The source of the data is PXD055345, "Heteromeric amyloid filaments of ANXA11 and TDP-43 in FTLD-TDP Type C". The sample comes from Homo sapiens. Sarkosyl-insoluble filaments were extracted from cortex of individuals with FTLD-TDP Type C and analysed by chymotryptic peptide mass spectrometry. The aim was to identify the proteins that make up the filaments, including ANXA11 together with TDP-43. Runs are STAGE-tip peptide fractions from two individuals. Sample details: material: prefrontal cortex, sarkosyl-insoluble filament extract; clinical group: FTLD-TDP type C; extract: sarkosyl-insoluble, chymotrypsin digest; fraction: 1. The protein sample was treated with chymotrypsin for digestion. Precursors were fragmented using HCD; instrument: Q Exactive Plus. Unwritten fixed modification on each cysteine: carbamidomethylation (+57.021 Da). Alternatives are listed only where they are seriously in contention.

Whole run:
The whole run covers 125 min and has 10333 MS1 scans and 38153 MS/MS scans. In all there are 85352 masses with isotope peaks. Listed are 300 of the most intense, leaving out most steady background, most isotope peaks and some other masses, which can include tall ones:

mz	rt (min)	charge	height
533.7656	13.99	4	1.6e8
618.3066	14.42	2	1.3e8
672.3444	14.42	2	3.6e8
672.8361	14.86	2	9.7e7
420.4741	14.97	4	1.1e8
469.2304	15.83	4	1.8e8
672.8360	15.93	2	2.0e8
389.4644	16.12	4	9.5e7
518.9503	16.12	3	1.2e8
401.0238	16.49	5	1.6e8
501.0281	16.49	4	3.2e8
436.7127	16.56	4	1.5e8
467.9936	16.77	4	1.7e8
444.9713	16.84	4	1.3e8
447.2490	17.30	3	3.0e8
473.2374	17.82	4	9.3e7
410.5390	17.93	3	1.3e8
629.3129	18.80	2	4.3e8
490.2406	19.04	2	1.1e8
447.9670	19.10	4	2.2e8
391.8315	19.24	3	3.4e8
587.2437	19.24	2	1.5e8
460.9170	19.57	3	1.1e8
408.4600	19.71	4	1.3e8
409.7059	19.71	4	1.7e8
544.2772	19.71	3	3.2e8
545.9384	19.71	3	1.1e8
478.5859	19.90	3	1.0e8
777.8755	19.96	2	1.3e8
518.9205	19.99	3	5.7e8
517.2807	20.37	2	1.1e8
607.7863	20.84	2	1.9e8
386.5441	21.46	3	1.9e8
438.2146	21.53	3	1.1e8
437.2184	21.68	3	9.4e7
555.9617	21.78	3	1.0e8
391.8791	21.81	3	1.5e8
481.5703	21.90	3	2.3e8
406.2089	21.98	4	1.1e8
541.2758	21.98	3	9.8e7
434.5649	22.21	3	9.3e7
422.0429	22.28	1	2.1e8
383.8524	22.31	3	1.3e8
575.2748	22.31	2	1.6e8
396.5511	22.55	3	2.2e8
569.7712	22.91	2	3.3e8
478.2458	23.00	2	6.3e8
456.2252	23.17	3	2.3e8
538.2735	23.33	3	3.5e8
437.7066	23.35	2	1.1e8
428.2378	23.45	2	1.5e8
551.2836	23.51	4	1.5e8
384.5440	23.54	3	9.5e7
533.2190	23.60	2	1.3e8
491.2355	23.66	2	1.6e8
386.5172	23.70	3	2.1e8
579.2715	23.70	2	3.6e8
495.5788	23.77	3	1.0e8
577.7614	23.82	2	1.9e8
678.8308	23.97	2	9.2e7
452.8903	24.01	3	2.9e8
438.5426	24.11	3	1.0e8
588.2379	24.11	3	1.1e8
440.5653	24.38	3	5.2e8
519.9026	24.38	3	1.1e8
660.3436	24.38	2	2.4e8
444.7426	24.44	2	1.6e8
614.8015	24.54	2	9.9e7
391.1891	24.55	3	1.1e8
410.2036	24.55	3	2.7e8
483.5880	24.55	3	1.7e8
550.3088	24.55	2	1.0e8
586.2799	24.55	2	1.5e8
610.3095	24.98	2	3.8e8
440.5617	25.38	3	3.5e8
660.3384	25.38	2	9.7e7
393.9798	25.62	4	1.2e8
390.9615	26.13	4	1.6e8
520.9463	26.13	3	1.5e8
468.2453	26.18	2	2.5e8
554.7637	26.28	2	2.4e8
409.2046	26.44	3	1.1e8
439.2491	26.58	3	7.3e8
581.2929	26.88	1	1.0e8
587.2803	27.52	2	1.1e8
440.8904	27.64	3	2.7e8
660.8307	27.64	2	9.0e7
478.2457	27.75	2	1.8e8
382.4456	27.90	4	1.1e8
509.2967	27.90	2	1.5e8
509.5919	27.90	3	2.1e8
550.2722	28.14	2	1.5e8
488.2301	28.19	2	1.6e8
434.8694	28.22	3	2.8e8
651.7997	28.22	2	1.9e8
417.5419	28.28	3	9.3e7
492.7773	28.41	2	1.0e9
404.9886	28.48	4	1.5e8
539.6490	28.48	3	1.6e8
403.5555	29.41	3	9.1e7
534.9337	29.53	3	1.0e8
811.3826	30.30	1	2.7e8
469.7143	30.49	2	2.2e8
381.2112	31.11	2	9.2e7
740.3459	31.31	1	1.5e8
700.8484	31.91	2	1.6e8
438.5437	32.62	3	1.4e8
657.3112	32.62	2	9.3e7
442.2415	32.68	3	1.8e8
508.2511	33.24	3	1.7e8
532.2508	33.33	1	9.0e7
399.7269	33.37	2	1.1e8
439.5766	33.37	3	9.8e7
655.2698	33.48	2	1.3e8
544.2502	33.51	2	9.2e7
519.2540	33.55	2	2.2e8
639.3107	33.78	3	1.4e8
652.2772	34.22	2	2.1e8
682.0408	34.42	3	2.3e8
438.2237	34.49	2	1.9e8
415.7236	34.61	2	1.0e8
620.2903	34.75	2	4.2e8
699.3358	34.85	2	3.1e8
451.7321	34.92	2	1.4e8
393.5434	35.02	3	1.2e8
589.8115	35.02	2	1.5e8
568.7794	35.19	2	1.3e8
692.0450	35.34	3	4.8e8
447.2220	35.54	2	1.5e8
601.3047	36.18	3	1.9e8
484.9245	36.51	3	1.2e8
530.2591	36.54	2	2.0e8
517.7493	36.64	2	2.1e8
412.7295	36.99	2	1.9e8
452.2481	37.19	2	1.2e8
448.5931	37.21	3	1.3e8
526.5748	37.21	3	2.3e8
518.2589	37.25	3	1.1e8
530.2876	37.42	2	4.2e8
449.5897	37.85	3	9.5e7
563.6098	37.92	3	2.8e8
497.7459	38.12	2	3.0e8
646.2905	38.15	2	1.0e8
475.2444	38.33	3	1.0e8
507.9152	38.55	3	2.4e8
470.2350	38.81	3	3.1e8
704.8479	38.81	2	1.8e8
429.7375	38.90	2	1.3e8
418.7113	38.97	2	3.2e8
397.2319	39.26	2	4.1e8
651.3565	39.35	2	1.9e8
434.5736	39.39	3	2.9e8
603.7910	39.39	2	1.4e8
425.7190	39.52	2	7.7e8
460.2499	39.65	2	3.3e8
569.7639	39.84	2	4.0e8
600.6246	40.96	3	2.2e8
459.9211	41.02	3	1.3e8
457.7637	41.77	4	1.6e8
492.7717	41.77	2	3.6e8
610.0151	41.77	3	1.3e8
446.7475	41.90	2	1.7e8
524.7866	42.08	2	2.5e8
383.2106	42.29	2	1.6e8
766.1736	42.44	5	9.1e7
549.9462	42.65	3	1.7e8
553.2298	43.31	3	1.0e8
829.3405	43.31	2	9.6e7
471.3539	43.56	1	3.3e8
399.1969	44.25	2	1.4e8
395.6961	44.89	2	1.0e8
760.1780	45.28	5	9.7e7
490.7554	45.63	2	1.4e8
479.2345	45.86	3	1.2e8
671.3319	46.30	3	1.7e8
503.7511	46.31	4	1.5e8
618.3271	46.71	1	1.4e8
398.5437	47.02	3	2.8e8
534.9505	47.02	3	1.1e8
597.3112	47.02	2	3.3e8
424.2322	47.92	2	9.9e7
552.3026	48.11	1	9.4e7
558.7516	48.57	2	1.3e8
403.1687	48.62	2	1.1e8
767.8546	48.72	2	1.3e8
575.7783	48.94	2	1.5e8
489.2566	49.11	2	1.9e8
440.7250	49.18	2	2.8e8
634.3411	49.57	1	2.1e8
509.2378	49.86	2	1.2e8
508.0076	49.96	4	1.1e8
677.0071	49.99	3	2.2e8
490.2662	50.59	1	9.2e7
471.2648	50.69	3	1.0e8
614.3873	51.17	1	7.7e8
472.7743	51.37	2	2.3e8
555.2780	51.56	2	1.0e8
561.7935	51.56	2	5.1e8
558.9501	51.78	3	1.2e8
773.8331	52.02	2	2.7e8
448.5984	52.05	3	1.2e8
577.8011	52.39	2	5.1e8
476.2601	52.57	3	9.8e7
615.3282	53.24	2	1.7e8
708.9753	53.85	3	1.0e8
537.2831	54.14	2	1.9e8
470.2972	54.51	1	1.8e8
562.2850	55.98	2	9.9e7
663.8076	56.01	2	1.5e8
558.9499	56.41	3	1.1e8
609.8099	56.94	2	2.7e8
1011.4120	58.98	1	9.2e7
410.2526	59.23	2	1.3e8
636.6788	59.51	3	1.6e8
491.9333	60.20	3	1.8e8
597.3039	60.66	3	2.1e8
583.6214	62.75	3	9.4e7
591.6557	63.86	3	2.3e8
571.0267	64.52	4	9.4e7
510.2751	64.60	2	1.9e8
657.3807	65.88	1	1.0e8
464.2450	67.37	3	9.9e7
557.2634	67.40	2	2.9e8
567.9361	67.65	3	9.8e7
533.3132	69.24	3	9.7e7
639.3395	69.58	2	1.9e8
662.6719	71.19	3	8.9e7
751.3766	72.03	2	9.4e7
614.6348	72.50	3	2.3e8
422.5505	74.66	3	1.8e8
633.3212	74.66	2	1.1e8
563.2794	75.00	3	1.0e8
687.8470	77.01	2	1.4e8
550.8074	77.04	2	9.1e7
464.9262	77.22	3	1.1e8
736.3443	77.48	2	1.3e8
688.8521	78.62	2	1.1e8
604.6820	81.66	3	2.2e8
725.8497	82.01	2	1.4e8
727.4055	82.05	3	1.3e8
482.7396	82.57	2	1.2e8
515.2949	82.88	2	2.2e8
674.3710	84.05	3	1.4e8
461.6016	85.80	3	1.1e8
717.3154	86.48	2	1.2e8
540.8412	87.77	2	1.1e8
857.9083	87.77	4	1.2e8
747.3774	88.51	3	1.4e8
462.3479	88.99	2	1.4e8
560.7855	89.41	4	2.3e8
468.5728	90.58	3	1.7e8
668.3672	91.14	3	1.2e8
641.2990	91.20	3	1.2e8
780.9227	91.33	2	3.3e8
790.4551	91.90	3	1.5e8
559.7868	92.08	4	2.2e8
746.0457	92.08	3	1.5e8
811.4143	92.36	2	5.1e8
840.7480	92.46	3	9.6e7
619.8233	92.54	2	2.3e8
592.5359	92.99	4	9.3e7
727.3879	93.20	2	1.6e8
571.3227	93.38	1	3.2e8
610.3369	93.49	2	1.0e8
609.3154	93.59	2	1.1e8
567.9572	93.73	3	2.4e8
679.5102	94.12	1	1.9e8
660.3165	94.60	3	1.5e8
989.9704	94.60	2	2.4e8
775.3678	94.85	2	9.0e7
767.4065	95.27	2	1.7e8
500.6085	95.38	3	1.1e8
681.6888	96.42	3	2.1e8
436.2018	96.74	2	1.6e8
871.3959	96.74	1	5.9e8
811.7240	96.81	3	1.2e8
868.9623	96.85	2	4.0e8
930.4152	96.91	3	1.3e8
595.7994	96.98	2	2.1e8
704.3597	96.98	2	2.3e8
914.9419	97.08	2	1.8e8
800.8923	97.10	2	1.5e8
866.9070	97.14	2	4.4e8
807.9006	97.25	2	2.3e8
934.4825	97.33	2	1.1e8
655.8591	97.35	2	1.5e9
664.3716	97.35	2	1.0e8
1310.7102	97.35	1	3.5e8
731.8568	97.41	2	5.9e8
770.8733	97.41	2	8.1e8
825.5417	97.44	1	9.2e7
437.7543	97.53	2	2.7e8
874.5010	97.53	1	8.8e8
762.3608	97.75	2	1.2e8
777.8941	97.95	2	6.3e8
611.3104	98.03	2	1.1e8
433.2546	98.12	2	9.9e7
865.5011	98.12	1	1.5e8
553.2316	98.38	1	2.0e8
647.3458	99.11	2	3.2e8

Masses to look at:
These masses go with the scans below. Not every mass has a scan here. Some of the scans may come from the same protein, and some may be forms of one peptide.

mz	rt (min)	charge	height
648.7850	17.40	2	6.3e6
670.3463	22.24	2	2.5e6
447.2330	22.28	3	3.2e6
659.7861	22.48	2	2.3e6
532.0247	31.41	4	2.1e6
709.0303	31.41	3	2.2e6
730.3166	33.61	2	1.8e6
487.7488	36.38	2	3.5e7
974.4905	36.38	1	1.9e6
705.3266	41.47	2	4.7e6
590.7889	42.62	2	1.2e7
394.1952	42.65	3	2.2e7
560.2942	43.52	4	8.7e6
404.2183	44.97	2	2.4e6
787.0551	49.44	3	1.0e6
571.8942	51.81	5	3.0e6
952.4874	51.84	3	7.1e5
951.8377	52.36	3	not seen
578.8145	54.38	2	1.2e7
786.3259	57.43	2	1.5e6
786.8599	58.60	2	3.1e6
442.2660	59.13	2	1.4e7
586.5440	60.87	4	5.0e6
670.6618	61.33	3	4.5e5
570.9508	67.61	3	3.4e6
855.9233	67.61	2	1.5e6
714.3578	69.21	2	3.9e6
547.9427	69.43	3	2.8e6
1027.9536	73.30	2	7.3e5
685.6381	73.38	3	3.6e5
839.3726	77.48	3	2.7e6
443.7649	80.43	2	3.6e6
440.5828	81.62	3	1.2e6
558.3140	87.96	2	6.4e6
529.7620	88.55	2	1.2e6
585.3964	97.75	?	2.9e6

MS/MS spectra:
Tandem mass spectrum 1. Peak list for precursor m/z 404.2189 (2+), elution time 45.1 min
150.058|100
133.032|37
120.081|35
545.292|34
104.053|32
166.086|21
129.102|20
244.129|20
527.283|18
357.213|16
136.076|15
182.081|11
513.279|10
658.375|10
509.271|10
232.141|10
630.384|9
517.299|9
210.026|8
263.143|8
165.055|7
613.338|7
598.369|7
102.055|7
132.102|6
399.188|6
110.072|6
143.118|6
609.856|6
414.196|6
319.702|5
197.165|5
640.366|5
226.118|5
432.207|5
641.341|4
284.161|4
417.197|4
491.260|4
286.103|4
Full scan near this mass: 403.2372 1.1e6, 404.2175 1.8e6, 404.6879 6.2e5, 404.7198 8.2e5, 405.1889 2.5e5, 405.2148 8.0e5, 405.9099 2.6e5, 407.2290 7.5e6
Candidate sequences:
  KDSTLIM: 99%
Protein: 14-3-3 protein gamma (YWHAG, P61981) (or a close relative)
Identified fragments: 150.058: y1, 545.292: b5, 104.053: imm. M, 244.129: b2, 527.283: b5-H2O, 658.375: b6, 630.384: a6, 517.299: a5, 263.143: y2, 414.196: b4-H2O, 640.366: b6-H2O, 226.118: b2-H2O, 432.207: b4, 417.197: internal-DSTL

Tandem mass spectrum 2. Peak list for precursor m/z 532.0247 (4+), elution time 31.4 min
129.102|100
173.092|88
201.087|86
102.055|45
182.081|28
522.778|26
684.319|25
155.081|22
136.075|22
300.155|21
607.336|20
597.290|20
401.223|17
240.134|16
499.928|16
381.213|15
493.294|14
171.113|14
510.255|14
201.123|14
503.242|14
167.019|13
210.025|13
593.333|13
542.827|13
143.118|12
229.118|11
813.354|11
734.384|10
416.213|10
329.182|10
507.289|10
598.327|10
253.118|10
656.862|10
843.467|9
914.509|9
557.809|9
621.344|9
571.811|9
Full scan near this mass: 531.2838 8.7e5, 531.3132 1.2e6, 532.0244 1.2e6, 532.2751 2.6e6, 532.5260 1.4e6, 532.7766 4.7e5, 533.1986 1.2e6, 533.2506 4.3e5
Candidate sequences:
  AEVATGEKRATVVESSEKAY: 99%
Protein: 14-3-3 protein gamma (YWHAG, P61981)
Identified fragments: 173.092: a2, 201.087: b2, 102.055: imm. E, 182.081: y1, 684.319: y6, 136.075: imm. Y, 300.155: b3, 597.290: y5, 381.213: y3, 171.113: internal-VA, 510.255: y4, 201.123: internal-TV, 143.118: internal-VA-CO, 229.118: internal-EV, 813.354: y7, 416.213: internal-TGEK, 329.182: internal-EKA, 598.327: b12-H2O^2, 253.118: y2, 656.862: b13^2

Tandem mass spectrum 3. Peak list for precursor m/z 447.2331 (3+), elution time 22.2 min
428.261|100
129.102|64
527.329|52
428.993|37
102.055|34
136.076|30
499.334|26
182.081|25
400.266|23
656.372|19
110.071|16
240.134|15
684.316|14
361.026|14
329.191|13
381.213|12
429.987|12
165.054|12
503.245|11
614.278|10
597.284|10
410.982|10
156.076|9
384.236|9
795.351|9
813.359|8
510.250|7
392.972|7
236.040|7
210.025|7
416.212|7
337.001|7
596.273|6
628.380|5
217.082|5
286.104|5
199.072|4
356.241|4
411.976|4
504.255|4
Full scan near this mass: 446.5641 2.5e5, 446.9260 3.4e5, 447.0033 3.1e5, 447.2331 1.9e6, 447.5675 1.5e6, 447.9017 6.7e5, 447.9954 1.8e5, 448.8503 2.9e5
Compared with scan 2, this peptide measures about 785.39 Da lighter. Shared peaks include scan 2's y1, y3, y4, y5, y6 and y7.
Candidate sequences:
  RATVVESSEKAY: 99%
Protein: 14-3-3 protein gamma (YWHAG, P61981)
Identified fragments: 428.261: b4, 527.329: b5, 102.055: imm. E, 136.076: imm. Y, 499.334: a5, 182.081: y1, 400.266: a4, 656.372: b6, 684.316: y6, 329.191: b3, 381.213: y3, 597.284: y5, 795.351: y7-H2O, 813.359: y7, 510.250: y4, 416.212: internal-SEKA, 628.380: a6, 217.082: internal-ES, 199.072: internal-ES-H2O

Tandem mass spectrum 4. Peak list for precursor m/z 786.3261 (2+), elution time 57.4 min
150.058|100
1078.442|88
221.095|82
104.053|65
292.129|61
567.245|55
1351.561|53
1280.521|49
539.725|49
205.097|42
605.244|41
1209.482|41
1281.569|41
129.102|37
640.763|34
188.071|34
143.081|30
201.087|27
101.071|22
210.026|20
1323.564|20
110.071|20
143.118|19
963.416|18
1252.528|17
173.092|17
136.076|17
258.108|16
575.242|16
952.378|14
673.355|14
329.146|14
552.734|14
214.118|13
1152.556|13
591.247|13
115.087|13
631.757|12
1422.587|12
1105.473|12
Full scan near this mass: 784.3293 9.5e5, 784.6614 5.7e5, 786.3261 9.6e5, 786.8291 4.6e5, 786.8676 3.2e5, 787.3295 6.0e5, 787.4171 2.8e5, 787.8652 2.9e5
Candidate sequences:
  AEQAERYDDMAAAM: 99%
Protein: 14-3-3 protein gamma (YWHAG, P61981) (or a close relative)
Identified fragments: 150.058: y1, 1078.442: b9, 221.095: y2, 104.053: imm. M, 292.129: y3, 1351.561: b12, 1280.521: b11, 539.725: b9^2, 605.244: b10^2, 1209.482: b10, 640.763: b11^2, 143.081: internal-AA, 201.087: b2, 101.071: imm. Q, 1323.564: a12, 963.416: b8, 1252.528: a11, 173.092: a2, 136.076: imm. Y, 258.108: internal-EQ, 329.146: b3, 214.118: internal-AAA, 115.087: internal-AA-CO, 631.757: b11-H2O^2, 1422.587: b13

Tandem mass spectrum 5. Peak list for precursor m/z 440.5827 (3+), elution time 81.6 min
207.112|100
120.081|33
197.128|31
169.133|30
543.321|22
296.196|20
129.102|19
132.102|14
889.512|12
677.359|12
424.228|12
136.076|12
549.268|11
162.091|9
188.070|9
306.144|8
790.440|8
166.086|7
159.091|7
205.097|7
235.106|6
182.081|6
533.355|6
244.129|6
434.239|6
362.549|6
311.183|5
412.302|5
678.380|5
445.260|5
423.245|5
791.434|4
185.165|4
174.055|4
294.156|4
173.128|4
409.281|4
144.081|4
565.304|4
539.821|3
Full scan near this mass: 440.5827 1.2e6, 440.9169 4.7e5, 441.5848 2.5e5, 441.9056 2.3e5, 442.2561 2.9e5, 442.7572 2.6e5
Candidate sequences:
  SFPVVIKN(deam)KTW: 99%
Protein: Malate dehydrogenase, cytoplasmic (MDH1, P40925)
Identified fragments: 207.112: a2, 120.081: imm. F, 197.128: internal-PV, 169.133: internal-PV-CO, 543.321: y9^2, 296.196: internal-PVV, 889.512: y7, 677.359: y5, 549.268: y4, 306.144: y2, 790.440: y6, 159.091: imm. W, 205.097: y1, 235.106: b2, 244.129: internal-KN(deam), 434.239: y3, 362.549: y9^3, 445.260: y7^2, 409.281: internal-PVVI

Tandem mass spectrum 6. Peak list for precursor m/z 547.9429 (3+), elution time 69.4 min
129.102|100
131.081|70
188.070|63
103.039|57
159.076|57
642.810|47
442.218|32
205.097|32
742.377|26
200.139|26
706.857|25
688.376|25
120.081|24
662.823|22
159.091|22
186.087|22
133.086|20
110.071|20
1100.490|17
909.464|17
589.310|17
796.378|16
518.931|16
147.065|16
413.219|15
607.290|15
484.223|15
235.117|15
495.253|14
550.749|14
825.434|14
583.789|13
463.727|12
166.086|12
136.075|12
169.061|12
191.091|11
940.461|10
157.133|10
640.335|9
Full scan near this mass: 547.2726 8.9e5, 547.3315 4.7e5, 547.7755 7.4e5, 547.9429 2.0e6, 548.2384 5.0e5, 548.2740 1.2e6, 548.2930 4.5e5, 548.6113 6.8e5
Candidate sequences:
  SAAKAICDHVRDIW: 99%
Protein: Malate dehydrogenase, cytoplasmic (MDH1, P40925)
Identified fragments: 131.081: a2, 159.076: b2, 642.810: y10^2, 205.097: y1, 742.377: y12^2, 200.139: internal-AK, 706.857: y11^2, 688.376: y5, 662.823: b12^2, 159.091: imm. W, 110.071: imm. H, 1100.490: y8, 589.310: y4, 518.931: y13^3, 413.219: y6^2, 607.290: y9^2, 495.253: y12^3, 550.749: y8^2, 825.434: y6, 940.461: y7

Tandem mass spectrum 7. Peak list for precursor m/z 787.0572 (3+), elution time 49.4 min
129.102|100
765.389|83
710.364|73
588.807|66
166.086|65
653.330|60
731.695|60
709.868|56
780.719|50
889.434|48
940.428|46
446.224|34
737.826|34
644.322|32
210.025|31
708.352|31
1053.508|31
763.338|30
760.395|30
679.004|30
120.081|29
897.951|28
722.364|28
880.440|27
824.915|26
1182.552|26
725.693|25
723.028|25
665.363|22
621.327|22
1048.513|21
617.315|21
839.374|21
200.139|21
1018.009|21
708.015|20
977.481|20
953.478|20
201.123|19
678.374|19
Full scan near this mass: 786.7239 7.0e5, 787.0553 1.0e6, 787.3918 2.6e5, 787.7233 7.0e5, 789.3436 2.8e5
Candidate sequences:
  SREKM(ox)DLTAKELTEEKESAF picked at isotope +1: 99%
Protein: Malate dehydrogenase, cytoplasmic (MDH1, P40925)
Identified fragments: 765.389: precursor-CH4SO^3, 710.364: b12^2 13C, 588.807: b10^2, 166.086: y1, 653.330: b11^2, 709.868: b12^2, 780.719: precursor-H2O^3, 889.434: b15^2, 940.428: y8, 644.322: b11-H2O^2, 1053.508: y9, 763.338: b6, 760.395: b13^2, 120.081: imm. F, 880.440: b15-H2O^2, 824.915: b14^2, 1182.552: y10, 1048.513: b9, 839.374: y7, 200.139: internal-AK, 1018.009: b17^2, 977.481: b8, 953.478: b16^2

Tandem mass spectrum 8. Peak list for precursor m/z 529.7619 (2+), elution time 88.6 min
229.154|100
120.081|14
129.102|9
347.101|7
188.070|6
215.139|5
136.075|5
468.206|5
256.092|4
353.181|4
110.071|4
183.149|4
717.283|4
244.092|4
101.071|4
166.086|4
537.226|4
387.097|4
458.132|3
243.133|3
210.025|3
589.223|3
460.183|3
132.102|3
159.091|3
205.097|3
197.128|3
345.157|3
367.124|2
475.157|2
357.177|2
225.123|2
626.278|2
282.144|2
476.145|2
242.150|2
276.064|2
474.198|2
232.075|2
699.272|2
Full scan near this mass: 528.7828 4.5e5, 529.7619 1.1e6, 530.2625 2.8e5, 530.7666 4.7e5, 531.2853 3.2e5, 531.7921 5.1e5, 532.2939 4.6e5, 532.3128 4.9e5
Candidate sequences:
  ELQDCALPL: 99%
Protein: Malate dehydrogenase, cytoplasmic (MDH1, P40925)
Identified fragments: 229.154: y2, 347.101: internal-DCA, 215.139: a2, 468.206: b4-H2O, 353.181: b3-H2O, 717.283: b6, 244.092: internal-QD, 101.071: imm. Q, 243.133: b2, 460.183: internal-DCAL, 132.102: y1, 345.157: internal-CAL, 475.157: internal-QDCA, 357.177: internal-LQD, 225.123: b2-H2O, 242.150: internal-LQ, 276.064: internal-DC, 232.075: internal-CA, 699.272: b6-H2O

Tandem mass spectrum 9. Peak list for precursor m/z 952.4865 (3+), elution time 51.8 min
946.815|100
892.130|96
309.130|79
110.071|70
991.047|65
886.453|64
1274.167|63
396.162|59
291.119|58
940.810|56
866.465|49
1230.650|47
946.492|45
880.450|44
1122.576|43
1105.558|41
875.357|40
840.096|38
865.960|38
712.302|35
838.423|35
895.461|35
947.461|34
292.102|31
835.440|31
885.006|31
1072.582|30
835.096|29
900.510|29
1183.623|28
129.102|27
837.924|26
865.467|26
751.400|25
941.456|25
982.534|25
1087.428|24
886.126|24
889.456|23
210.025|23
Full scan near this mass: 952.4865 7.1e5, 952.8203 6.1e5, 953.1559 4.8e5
Candidate sequences:
  GNHSSTQYPDVNHAKVKLQGKEVGVY: 60%
  something else: 40%
Protein: Malate dehydrogenase, cytoplasmic (MDH1, P40925), if the peptide is right
Identified fragments: 946.815: precursor-NH3^3, 309.130: b3, 110.071: imm. H, 991.047: y18^2, 1274.167: y23^2, 396.162: b4, 291.119: b3-H2O, 1230.650: y22^2, 946.492: precursor-H2O^3, 875.357: b8, 712.302: b7, 895.461: y24^3, 292.102: b3-NH3, 885.006: y16^2, 1072.582: y19^2, 751.400: y7, 982.534: y18-NH3^2

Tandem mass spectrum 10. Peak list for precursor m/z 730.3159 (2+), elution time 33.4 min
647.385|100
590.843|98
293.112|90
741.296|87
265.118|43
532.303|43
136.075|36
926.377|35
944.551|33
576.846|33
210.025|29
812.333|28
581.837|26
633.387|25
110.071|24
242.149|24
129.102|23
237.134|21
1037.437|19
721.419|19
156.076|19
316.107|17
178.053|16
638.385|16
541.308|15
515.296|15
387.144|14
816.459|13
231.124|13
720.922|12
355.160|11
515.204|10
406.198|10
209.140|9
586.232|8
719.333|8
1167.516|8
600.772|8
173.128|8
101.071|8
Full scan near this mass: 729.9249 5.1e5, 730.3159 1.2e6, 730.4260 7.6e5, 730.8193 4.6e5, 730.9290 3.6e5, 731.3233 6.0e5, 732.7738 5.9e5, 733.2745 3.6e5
Candidate sequences:
  YEIQNAPEQACH: 99%
Protein: 14-3-3 protein gamma (YWHAG, P61981)
Identified fragments: 293.112: b2, 741.296: y6, 265.118: a2, 136.075: imm. Y, 926.377: y8, 812.333: y7, 110.071: imm. H, 242.149: internal-IQ, 156.076: y1, 316.107: y2, 387.144: y3, 355.160: internal-PEQ, 515.204: y4, 406.198: b3, 586.232: internal-PEQAC, 719.333: b6, 1167.516: y10, 101.071: imm. Q

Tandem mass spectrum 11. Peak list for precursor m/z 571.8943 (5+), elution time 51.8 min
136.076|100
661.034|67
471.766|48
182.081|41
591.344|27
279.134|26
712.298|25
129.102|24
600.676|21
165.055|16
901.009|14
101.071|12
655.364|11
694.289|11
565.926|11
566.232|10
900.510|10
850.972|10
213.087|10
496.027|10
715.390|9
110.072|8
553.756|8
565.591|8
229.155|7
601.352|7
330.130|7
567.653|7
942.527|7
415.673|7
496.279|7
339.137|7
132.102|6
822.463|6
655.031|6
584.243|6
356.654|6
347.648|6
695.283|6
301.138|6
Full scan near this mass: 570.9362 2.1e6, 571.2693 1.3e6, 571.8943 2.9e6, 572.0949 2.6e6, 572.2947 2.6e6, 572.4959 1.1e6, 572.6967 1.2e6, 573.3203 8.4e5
Candidate sequences:
  GNHSSTQYPDVNHAKVKLQGKEVGVY: 60%
  something else: 40%
Protein: Malate dehydrogenase, cytoplasmic (MDH1, P40925), if the peptide is right
Identified fragments: 136.076: imm. Y, 661.034: y18^3, 182.081: y1, 712.298: b7, 101.071: imm. Q, 694.289: b7-H2O, 566.232: b6-H2O, 213.087: internal-PD, 715.390: y19^3, 110.072: imm. H, 601.352: y11-H2O^2, 942.527: y17^2, 584.243: b6, 356.654: b7^2, 347.648: b7-H2O^2, 695.283: b7-NH3

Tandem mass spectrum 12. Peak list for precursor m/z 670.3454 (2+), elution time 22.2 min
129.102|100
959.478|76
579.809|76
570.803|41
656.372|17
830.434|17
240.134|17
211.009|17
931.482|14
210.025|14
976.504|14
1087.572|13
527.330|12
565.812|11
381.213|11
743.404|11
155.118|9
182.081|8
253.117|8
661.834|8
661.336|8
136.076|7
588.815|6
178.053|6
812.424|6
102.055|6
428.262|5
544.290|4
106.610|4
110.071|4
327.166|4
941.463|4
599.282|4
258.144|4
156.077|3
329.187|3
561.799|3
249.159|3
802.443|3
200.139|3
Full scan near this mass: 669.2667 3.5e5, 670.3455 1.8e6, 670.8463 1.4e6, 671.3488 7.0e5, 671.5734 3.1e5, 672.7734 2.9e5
Same neutral mass as scan 3, in a different charge state and at about the same time. Recurring here: scan 3's b4, b5, b6, y1 and y3.
Candidate sequences:
  RATVVESSEKAY: 99%
Protein: 14-3-3 protein gamma (YWHAG, P61981)
Identified fragments: 959.478: b9, 579.809: b11^2, 570.803: b11-H2O^2, 656.372: b6, 830.434: b8, 240.134: internal-EK-H2O, 931.482: a9, 1087.572: b10, 527.330: b5, 381.213: y3, 743.404: b7, 182.081: y1, 253.117: y2, 661.834: precursor-NH3^2, 661.336: precursor-H2O^2, 136.076: imm. Y, 812.424: b8-H2O, 102.055: imm. E, 428.262: b4, 544.290: b10^2, 941.463: b9-H2O, 258.144: internal-EK, 802.443: a8, 200.139: internal-KA

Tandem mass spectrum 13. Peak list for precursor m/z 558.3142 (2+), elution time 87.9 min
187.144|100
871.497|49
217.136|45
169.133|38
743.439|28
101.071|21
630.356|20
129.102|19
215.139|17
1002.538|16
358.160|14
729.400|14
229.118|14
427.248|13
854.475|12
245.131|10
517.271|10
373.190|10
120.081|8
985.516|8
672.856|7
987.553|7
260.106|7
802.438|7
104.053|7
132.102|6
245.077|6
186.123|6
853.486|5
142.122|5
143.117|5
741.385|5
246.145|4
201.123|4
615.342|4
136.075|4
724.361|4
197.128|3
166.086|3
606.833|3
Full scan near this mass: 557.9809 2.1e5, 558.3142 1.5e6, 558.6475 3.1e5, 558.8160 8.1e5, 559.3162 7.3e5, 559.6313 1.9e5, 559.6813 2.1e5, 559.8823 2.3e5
Candidate sequences:
  IMQLLRDNL: 99%
Protein: 14-3-3 protein gamma (YWHAG, P61981) (or a close relative)
Identified fragments: 871.497: y7, 217.136: a2, 743.439: y6, 101.071: imm. Q, 630.356: y5, 1002.538: y8, 229.118: y2-NH3, 427.248: y7-H2O^2, 854.475: y7-NH3, 245.131: b2, 517.271: y4, 373.190: b3, 985.516: y8-NH3, 260.106: internal-MQ, 104.053: imm. M, 132.102: y1, 853.486: y7-H2O, 246.145: y2

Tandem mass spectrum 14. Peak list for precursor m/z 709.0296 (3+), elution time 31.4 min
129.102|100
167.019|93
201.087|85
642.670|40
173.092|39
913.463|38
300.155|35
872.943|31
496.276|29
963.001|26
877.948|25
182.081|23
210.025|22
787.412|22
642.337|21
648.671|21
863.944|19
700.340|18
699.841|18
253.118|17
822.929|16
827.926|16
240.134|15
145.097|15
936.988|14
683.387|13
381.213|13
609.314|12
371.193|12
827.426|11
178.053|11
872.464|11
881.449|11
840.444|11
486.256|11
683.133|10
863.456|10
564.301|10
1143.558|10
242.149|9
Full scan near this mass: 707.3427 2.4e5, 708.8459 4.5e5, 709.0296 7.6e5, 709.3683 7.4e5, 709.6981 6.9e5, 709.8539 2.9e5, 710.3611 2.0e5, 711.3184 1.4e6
Same neutral mass as scan 2, in a different charge state and at about the same time. Shared peaks include that scan's b2, b3, y1, y2 and y3.
Candidate sequences:
  AEVATGEKRATVVESSEKAY: 90%
Protein: 14-3-3 protein gamma (YWHAG, P61981)
Identified fragments: 201.087: b2, 642.670: y18^3 13C, 173.092: a2, 913.463: y17^2, 300.155: b3, 872.943: b17^2, 963.001: y18^2, 877.948: y16^2, 182.081: y1, 642.337: y18^3, 253.118: y2, 827.926: y15^2 13C, 936.988: b18^2, 381.213: y3, 609.314: y17^3, 371.193: b4, 827.426: y15^2

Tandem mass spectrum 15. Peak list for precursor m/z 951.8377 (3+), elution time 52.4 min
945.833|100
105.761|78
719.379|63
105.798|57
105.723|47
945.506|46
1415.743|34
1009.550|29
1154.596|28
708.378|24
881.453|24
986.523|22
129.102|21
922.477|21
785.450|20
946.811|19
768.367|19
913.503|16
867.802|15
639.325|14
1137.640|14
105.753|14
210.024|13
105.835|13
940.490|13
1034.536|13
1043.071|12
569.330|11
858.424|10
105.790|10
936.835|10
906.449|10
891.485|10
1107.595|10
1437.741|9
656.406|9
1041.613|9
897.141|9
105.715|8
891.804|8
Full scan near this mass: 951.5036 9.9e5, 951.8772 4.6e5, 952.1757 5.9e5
Candidate sequences:
  RVISSIEQKTSADGNEKKIEMVRAY picked at isotope +1: 90%
Protein: 14-3-3 protein gamma (YWHAG, P61981)
Identified fragments: 945.833: precursor-NH3^3, 719.379: y12^2, 945.506: precursor-H2O^3, 1415.743: b13, 1009.550: y8, 708.378: b13^2, 881.453: y7, 986.523: b18^2, 922.477: b17^2, 785.450: b7, 768.367: y6, 913.503: b8, 639.325: y5, 1137.640: y9, 1034.536: y18^2, 1043.071: b19^2, 569.330: y9^2, 858.424: b16^2, 906.449: y16^2, 1107.595: b20^2, 1437.741: y12, 656.406: b6, 1041.613: b9

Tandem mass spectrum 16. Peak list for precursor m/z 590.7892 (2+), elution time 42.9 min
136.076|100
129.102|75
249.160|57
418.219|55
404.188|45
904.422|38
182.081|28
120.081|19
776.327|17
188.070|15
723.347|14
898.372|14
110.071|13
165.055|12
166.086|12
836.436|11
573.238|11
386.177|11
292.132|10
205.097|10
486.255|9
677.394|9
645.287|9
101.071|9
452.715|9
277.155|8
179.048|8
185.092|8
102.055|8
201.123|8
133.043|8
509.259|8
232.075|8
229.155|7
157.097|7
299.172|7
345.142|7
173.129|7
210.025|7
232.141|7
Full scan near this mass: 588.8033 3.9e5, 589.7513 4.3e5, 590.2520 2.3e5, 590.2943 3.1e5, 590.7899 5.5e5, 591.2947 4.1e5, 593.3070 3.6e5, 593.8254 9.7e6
Candidate sequences:
  YLKMKGDYY: 99%
Protein: 14-3-3 protein gamma (YWHAG, P61981) (or a close relative)
Identified fragments: 136.076: imm. Y, 249.160: a2, 904.422: y7, 182.081: y1, 776.327: y6, 836.436: b7, 645.287: y5, 452.715: y7^2, 277.155: b2, 509.259: y8^2, 345.142: y2

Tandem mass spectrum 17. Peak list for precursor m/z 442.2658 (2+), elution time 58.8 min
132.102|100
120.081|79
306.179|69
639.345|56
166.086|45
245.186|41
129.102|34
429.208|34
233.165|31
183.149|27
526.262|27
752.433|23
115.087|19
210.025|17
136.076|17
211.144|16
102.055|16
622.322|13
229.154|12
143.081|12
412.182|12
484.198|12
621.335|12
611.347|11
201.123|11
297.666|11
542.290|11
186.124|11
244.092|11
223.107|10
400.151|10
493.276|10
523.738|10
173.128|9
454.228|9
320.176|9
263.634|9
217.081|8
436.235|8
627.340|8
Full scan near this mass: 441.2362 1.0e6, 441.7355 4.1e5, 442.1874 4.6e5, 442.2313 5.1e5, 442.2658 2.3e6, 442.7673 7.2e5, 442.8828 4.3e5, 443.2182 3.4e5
Candidate sequences:
  GKDQPIIL: 70%
  KNADPILI: 10%
  something else: 20%
Different peptides fit this precursor.
Protein: Malate dehydrogenase, cytoplasmic (MDH1, P40925), if the peptide is right
Identified fragments (best match): 132.102: y1, 639.345: b6, 245.186: y2, 429.208: b4, 526.262: b5, 752.433: b7, 622.322: b6-NH3, 412.182: b4-NH3, 621.335: b6-H2O, 611.347: a6, 186.124: b2, 454.228: internal-DQPI, 320.176: b6^2, 263.634: b5^2

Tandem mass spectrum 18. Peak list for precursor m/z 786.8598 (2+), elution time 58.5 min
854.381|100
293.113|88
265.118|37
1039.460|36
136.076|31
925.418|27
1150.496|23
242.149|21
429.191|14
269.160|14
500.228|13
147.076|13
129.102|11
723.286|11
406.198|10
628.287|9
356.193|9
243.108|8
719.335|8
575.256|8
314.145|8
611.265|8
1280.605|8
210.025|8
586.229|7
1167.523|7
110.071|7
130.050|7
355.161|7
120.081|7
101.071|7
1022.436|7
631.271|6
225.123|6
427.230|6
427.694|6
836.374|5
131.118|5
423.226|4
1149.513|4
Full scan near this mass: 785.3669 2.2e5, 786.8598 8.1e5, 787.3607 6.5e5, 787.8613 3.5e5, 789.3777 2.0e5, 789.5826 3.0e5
Against scan 10, this peptide measures about 113.09 Da heavier. The peaks in common include scan 10's b2, b3 and b6. Shifted by that mass: scan 10's y1 to 269.160 (y2 here), y2 to 429.191 (y3 here), y3 to 500.228 (y4 here), y4 to 628.287 (y5 here), y6 to 854.381 (y7 here).
Candidate sequences:
  YEIQNAPEQACHL: 99%
Protein: 14-3-3 protein gamma (YWHAG, P61981)
Identified fragments: 854.381: y7, 293.113: b2, 265.118: a2, 1039.460: y9, 136.076: imm. Y, 925.418: y8, 1150.496: y10-NH3, 242.149: internal-IQ, 429.191: y3, 269.160: y2, 500.228: y4, 723.286: internal-PEQACH, 406.198: b3, 628.287: y5, 356.193: internal-IQN, 243.108: internal-QN, 719.335: b6, 575.256: y10-H2O^2, 314.145: internal-QNA, 611.265: y5-NH3, 1280.605: y11, 586.229: internal-PEQAC, 1167.523: y10, 110.071: imm. H, 355.161: internal-PEQ, 101.071: imm. Q, 1022.436: y9-NH3, 631.271: b5-NH3, 427.230: internal-IQNA, 427.694: y7^2, 836.374: y7-H2O, 1149.513: y10-H2O

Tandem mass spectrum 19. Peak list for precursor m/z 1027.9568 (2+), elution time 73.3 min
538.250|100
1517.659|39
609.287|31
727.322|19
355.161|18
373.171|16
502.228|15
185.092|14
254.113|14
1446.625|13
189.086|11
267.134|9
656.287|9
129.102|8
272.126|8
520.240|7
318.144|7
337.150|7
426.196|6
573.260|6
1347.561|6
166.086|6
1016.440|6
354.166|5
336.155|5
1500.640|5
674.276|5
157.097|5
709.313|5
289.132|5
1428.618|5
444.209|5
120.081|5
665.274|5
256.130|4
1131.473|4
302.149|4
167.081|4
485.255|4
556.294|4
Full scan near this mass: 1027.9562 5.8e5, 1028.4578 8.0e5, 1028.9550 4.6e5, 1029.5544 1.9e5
Candidate sequences:
  KCPVAMEEADDTVAPSSTF: 99%
Protein: Beta-arrestin-1 (ARRB1, P49407)
Identified fragments: 538.250: y5, 1517.659: b14, 609.287: y6, 373.171: internal-PSST, 185.092: internal-PS, 254.113: internal-PSS-H2O, 1446.625: b13, 189.086: internal-ST, 267.134: y2, 272.126: internal-PSS, 520.240: y5-H2O, 1347.561: b12, 166.086: y1, 1016.440: b9, 354.166: y3, 336.155: y3-H2O, 1500.640: b14-NH3, 674.276: b12^2, 157.097: internal-PS-CO, 289.132: b2, 1428.618: b13-H2O, 120.081: imm. F, 665.274: b12-H2O^2, 256.130: internal-APS, 1131.473: b10, 167.081: internal-PS-H2O, 485.255: b4, 556.294: b5

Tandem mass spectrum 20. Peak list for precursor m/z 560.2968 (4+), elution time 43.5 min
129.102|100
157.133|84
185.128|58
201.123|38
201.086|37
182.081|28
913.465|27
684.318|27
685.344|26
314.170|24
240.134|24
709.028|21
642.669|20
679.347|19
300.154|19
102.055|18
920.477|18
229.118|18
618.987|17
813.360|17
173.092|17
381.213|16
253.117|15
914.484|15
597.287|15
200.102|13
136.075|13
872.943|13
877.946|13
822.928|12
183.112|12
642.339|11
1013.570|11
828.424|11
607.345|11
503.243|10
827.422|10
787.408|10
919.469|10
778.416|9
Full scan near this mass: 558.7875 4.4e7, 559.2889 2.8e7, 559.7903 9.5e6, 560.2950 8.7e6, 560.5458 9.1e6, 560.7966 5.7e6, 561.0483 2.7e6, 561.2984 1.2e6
Compared with scan 2, the neutral mass is about 113.09 Da heavier. Recurring here: that scan's y1, y2, y3, y5, y6 and y7. Moved by the same mass: that scan's b2 to 314.170 (b3 here).
Candidate sequences:
  LAEVATGEKRATVVESSEKAY: 99%
Protein: 14-3-3 protein gamma (YWHAG, P61981)
Identified fragments: 157.133: a2, 185.128: b2, 201.123: internal-TV, 201.086: internal-AE, 182.081: y1, 913.465: y17^2, 684.318: y6, 685.344: y19^3, 314.170: b3, 709.028: y20^3, 300.154: internal-AEV, 102.055: imm. E, 920.477: b18-H2O^2, 229.118: internal-EV, 813.360: y7, 173.092: internal-AT, 381.213: y3, 253.117: y2, 597.287: y5, 136.075: imm. Y, 877.946: y16^2, 183.112: internal-TV-H2O, 642.339: b7, 827.422: y15^2

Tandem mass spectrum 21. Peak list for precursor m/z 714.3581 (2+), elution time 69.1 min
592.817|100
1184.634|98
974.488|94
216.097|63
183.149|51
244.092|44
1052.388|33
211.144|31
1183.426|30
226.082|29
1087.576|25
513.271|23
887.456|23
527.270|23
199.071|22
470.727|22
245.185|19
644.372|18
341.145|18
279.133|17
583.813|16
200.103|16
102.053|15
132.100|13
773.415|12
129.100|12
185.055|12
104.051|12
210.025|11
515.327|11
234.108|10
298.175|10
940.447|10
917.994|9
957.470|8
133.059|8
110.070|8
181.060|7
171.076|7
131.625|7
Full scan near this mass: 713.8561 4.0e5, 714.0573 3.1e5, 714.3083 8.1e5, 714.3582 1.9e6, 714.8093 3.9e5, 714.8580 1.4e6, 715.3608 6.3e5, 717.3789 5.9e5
Candidate sequences:
  NEPLSNEERNLL: 99%
Protein: 14-3-3 protein gamma (YWHAG, P61981)
Identified fragments: 592.817: y10^2, 1184.634: y10, 974.488: y8, 216.097: a2, 183.149: internal-PL-CO, 244.092: b2, 211.144: internal-PL, 226.082: b2-H2O, 1087.576: y9, 887.456: y7, 245.185: y2, 644.372: y5, 341.145: b3, 583.813: y10-H2O^2, 102.053: imm. E, 132.100: y1, 773.415: y6, 515.327: y4, 298.175: internal-PLS, 957.470: y8-NH3

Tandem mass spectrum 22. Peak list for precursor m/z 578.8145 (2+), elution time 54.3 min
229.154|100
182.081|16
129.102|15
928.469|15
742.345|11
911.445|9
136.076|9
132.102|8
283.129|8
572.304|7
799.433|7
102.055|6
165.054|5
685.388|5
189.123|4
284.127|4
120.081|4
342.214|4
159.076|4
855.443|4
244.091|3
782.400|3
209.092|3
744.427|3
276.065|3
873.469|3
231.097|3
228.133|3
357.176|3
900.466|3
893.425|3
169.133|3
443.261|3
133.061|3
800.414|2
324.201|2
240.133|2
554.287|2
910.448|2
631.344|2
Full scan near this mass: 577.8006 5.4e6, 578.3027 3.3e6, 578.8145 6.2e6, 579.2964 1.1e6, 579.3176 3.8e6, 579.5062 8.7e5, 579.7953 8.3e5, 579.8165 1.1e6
Candidate sequences:
  KNVTELNEPL: 99%
Protein: 14-3-3 protein gamma (YWHAG, P61981)
Identified fragments: 229.154: y2, 928.469: b8, 911.445: b8-NH3, 132.102: y1, 572.304: b5, 799.433: b7, 102.055: imm. E, 685.388: b6, 342.214: b3, 244.091: internal-NE, 782.400: b7-NH3, 231.097: internal-TE, 228.133: internal-LN, 357.176: internal-ELN, 443.261: b4, 324.201: b3-H2O, 554.287: b5-H2O

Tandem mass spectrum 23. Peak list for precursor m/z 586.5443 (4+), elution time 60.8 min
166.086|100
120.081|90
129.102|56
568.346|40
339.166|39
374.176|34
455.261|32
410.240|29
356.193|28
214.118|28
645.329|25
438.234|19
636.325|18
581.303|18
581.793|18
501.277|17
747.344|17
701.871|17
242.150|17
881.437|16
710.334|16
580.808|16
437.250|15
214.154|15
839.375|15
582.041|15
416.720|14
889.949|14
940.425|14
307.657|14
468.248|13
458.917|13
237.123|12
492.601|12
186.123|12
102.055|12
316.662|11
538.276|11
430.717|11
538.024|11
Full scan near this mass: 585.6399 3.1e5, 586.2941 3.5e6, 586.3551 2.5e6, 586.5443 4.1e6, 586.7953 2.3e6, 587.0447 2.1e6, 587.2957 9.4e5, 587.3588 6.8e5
Candidate sequences:
  SREKMDLTAKELTEEKESAF picked at isotope +1: 99%
Protein: Malate dehydrogenase, cytoplasmic (MDH1, P40925)
Identified fragments: 166.086: y1, 120.081: imm. F, 374.176: b6^2, 645.329: b11^2, 636.325: b11-H2O^2, 581.793: precursor-H2O^4, 501.277: b4, 747.344: b6, 701.871: b12^2, 881.437: b15^2, 710.334: y6, 580.808: b10^2, 839.375: y7, 582.041: precursor-NH3^4, 940.425: y8, 307.657: b5-H2O^2, 468.248: b12^3, 237.123: y2, 102.055: imm. E, 316.662: b5^2, 430.717: b7^2

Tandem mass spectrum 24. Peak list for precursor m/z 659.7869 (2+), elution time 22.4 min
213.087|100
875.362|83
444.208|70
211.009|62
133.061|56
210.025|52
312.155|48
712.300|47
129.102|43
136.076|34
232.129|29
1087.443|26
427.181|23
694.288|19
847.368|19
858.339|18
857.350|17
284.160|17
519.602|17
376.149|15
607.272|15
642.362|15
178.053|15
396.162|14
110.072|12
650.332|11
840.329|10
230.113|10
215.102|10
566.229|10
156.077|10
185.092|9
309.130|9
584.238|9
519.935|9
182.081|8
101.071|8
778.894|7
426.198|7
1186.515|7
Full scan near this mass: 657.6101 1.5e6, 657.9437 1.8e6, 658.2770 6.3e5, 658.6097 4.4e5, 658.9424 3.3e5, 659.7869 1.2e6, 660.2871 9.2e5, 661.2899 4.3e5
Candidate sequences:
  GNHSSTQYPDVN: 99%
Protein: Malate dehydrogenase, cytoplasmic (MDH1, P40925)
Identified fragments: 213.087: internal-PD, 875.362: b8, 444.208: y4, 133.061: y1, 312.155: internal-PDV, 712.300: b7, 136.076: imm. Y, 232.129: y2, 1087.443: b10, 427.181: y4-NH3, 694.288: b7-H2O, 847.368: a8, 858.339: b8-NH3, 857.350: b8-H2O, 376.149: internal-YPD, 607.272: y5, 396.162: b4, 110.072: imm. H, 230.113: internal-TQ, 215.102: y2-NH3, 566.229: b6-H2O, 185.092: internal-PD-CO, 309.130: b3, 584.238: b6, 101.071: imm. Q, 426.198: y4-H2O, 1186.515: b11

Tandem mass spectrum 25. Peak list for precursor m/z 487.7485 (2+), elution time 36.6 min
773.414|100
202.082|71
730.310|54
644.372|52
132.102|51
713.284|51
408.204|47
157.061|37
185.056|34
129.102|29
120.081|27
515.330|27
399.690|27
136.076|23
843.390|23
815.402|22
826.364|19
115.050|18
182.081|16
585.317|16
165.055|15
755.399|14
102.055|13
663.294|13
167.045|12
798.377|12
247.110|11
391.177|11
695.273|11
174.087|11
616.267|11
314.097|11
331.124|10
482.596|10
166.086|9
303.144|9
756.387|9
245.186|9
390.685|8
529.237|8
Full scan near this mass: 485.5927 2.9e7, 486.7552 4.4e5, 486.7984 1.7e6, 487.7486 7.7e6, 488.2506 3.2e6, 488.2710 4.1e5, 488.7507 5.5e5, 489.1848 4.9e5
Relative to scan 21, the neutral mass is about 453.22 Da lighter. Recurring here: that scan's y1, y2, y4, y5 and y6.
Candidate sequences:
  SNEERNLL: 99%
Protein: 14-3-3 protein gamma (YWHAG, P61981) (or a close relative)
Identified fragments: 773.414: y6, 202.082: b2, 730.310: b6, 644.372: y5, 132.102: y1, 713.284: b6-NH3, 185.056: b2-NH3, 515.330: y4, 843.390: b7, 815.402: a7, 826.364: b7-NH3, 755.399: y6-H2O, 102.055: imm. E, 174.087: a2, 616.267: b5, 314.097: b3-NH3, 331.124: b3, 756.387: y6-NH3, 245.186: y2, 529.237: internal-NEER

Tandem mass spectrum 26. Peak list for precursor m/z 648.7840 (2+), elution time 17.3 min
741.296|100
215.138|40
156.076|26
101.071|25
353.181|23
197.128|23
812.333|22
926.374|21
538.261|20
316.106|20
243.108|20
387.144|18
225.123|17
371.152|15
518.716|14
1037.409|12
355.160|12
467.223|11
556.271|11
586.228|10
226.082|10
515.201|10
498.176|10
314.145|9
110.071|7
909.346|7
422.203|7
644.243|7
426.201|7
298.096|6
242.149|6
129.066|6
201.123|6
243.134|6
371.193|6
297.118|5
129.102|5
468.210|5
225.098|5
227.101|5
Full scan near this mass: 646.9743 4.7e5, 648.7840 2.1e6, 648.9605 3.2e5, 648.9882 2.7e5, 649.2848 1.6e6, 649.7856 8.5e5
Against scan 10, the neutral mass is about 163.06 Da lighter. Recurring here: scan 10's y1, y2, y3, y4, y6, y7 and y8. Shifted by that mass: that scan's b3 to 243.134 (b2 here), b6 to 556.271 (b5 here).
Candidate sequences:
  EIQNAPEQACH: 99%
Protein: 14-3-3 protein gamma (YWHAG, P61981)
Identified fragments: 741.296: y6, 215.138: a2, 156.076: y1, 101.071: imm. Q, 353.181: b3-H2O, 812.333: y7, 926.374: y8, 538.261: b5-H2O, 316.106: y2, 243.108: internal-QN, 387.144: y3, 225.123: b2-H2O, 371.152: y6^2, 518.716: y9-H2O^2, 1037.409: y9-NH3, 355.160: internal-PEQ, 467.223: b4-H2O, 556.271: b5, 586.228: internal-PEQAC, 515.201: y4, 498.176: y4-NH3, 314.145: internal-QNA, 110.071: imm. H, 909.346: y8-NH3, 644.243: y5, 298.096: y2-H2O, 242.149: internal-IQ, 243.134: b2, 371.193: b3, 468.210: b4-NH3, 227.101: internal-PE

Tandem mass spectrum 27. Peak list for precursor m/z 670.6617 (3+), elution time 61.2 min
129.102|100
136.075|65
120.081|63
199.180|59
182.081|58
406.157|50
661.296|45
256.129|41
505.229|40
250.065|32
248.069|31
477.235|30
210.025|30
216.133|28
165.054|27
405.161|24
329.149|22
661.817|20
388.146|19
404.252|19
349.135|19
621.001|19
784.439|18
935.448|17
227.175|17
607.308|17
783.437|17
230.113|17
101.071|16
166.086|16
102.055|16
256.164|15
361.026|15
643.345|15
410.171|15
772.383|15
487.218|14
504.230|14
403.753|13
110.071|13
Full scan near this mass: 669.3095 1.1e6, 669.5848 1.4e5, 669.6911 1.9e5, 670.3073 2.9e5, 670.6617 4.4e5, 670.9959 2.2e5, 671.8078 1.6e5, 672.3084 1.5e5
Candidate sequences:
  LIKNCSETQYESKVFY picked at isotope +1: 90%
Protein: 14-3-3 protein gamma (YWHAG, P61981)
Identified fragments: 136.075: imm. Y, 120.081: imm. F, 199.180: a2, 182.081: y1, 329.149: y2, 935.448: y7, 227.175: b2, 101.071: imm. Q, 102.055: imm. E, 643.345: y5, 772.383: y6

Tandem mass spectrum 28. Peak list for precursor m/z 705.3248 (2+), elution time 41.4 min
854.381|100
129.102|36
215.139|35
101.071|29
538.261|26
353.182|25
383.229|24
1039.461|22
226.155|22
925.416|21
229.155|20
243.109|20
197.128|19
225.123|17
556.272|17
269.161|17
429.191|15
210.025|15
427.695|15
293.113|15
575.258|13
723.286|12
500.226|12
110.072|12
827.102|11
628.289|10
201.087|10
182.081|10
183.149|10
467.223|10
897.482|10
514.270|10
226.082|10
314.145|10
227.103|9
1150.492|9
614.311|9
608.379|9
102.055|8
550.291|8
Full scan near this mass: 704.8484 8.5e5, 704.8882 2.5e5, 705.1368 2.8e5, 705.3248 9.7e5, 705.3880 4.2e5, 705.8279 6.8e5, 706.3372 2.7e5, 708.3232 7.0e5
Against scan 26, the neutral mass is about 113.08 Da heavier. The peaks in common include scan 26's b5. Moved by the same mass: scan 26's y1 to 269.161 (y2 here), y2 to 429.191 (y3 here), y3 to 500.226 (y4 here), y4 to 628.289 (y5 here), y6 to 854.381 (y7 here).
Candidate sequences:
  EIQNAPEQACHL: 99%
Protein: 14-3-3 protein gamma (YWHAG, P61981)
Identified fragments: 854.381: y7, 215.139: a2, 101.071: imm. Q, 538.261: b5-H2O, 353.182: b3-H2O, 1039.461: y9, 925.416: y8, 243.109: internal-QN, 225.123: b2-H2O, 556.272: b5, 269.161: y2, 429.191: y3, 427.695: y7^2, 575.258: y10-H2O^2, 723.286: internal-PEQACH, 500.226: y4, 110.072: imm. H, 628.289: y5, 467.223: b4-H2O, 314.145: internal-QNA, 227.103: internal-PE, 1150.492: y10-NH3, 102.055: a1

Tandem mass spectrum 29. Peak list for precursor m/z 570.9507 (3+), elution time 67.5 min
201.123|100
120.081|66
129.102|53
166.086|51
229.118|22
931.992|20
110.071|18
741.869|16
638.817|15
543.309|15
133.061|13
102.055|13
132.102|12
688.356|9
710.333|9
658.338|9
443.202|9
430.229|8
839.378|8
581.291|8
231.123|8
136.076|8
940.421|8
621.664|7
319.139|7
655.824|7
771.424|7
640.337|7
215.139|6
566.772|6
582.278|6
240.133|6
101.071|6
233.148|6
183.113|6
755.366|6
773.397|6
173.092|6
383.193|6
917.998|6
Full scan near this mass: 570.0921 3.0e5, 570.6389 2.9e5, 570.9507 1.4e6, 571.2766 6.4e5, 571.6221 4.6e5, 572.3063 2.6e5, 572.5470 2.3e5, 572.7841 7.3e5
Candidate sequences:
  DLTAKELTEEKESAF: 99%
Protein: Malate dehydrogenase, cytoplasmic (MDH1, P40925)
Identified fragments: 201.123: a2, 120.081: imm. F, 166.086: y1, 229.118: b2, 741.869: y13^2, 102.055: imm. E, 710.333: y6, 658.338: b6, 430.229: internal-TAKE, 839.378: y7, 581.291: y5, 940.421: y8, 655.824: y11^2, 771.424: b7, 215.139: internal-LT, 173.092: internal-TA, 383.193: b4-H2O

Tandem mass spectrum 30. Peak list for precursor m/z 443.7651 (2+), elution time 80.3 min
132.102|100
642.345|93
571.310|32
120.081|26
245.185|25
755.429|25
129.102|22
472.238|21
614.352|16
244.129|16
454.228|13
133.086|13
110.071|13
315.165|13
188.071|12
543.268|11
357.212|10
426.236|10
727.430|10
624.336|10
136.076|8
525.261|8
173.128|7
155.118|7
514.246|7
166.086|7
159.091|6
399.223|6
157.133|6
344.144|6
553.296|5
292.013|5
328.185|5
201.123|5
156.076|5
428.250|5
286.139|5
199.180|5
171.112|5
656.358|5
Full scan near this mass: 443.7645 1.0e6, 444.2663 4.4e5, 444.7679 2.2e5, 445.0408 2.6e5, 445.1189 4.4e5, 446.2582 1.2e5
Candidate sequences:
  KDLDVAIL: 95%
Protein: Malate dehydrogenase, cytoplasmic (MDH1, P40925)
Identified fragments: 132.102: y1, 642.345: b6, 571.310: b5, 245.185: y2, 755.429: b7, 472.238: b4, 614.352: a6, 244.129: b2, 454.228: b4-H2O, 357.212: b3, 727.430: a7, 624.336: b6-H2O, 399.223: internal-LDVA, 344.144: internal-DLD, 553.296: b5-H2O, 328.185: internal-LDV, 286.139: internal-DVA, 171.112: internal-VA

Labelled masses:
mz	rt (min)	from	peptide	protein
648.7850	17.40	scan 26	EIQNAPEQACH	YWHAG
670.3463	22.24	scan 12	RATVVESSEKAY	YWHAG
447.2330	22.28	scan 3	RATVVESSEKAY	YWHAG
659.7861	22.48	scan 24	GNHSSTQYPDVN	MDH1
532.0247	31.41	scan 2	AEVATGEKRATVVESSEKAY	YWHAG
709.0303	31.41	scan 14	AEVATGEKRATVVESSEKAY	YWHAG
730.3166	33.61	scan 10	YEIQNAPEQACH	YWHAG
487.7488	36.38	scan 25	SNEERNLL	YWHAG (or a close relative)
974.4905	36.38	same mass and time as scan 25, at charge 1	SNEERNLL	YWHAG (or a close relative)
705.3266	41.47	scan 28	EIQNAPEQACHL	YWHAG
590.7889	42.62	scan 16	YLKMKGDYY	YWHAG (or a close relative)
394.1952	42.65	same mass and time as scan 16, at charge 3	YLKMKGDYY	YWHAG (or a close relative)
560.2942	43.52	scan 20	LAEVATGEKRATVVESSEKAY	YWHAG
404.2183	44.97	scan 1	KDSTLIM	YWHAG (or a close relative)
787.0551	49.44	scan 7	SREKM(ox)DLTAKELTEEKESAF picked at isotope +1	MDH1
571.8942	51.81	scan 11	GNHSSTQYPDVNHAKVKLQGKEVGVY (uncertain)	MDH1, if the peptide is right
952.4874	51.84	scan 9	GNHSSTQYPDVNHAKVKLQGKEVGVY (uncertain)	MDH1, if the peptide is right
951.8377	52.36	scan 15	RVISSIEQKTSADGNEKKIEMVRAY picked at isotope +1	YWHAG
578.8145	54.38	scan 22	KNVTELNEPL	YWHAG
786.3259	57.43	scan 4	AEQAERYDDMAAAM	YWHAG (or a close relative)
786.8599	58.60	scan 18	YEIQNAPEQACHL	YWHAG
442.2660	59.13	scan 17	GKDQPIIL (uncertain)	MDH1, if the peptide is right
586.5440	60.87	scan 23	SREKMDLTAKELTEEKESAF picked at isotope +1	MDH1
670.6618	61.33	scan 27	LIKNCSETQYESKVFY picked at isotope +1	YWHAG
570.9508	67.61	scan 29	DLTAKELTEEKESAF	MDH1
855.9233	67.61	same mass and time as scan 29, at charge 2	DLTAKELTEEKESAF	MDH1
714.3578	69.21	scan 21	NEPLSNEERNLL	YWHAG
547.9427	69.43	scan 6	SAAKAICDHVRDIW	MDH1
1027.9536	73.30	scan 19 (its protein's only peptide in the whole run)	KCPVAMEEADDTVAPSSTF	ARRB1 (rests on one peptide)
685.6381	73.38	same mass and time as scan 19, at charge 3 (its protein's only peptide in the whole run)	KCPVAMEEADDTVAPSSTF	ARRB1 (rests on one peptide)
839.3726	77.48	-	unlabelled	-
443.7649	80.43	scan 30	KDLDVAIL	MDH1
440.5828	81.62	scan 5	SFPVVIKN(deam)KTW	MDH1
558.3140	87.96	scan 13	IMQLLRDNL	YWHAG (or a close relative)
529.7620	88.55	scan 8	ELQDCALPL	MDH1
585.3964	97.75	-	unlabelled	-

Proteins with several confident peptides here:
- Scans 1, 2, 3, 4, 10, 12, 13, 14, 15, 16, 18, 20, 21, 22, 25, 26, 27 and 28: 16 peptides of 14-3-3 protein gamma (YWHAG, P61981). These scans cover residues 14-45, 61-85, 108-131, 134-154, 184-196 and 217-230 of its 247 residues. 5 of the peptides could also come from a close relative.
- Scans 5, 6, 7, 8, 23, 24, 29 and 30: 7 peptides of Malate dehydrogenase, cytoplasmic (MDH1, P40925). These scans cover residues 56-64, 79-86, 185-196, 245-258, 287-297 and 309-328 of its 334 residues. Scans 9, 11 and 17 may belong here too.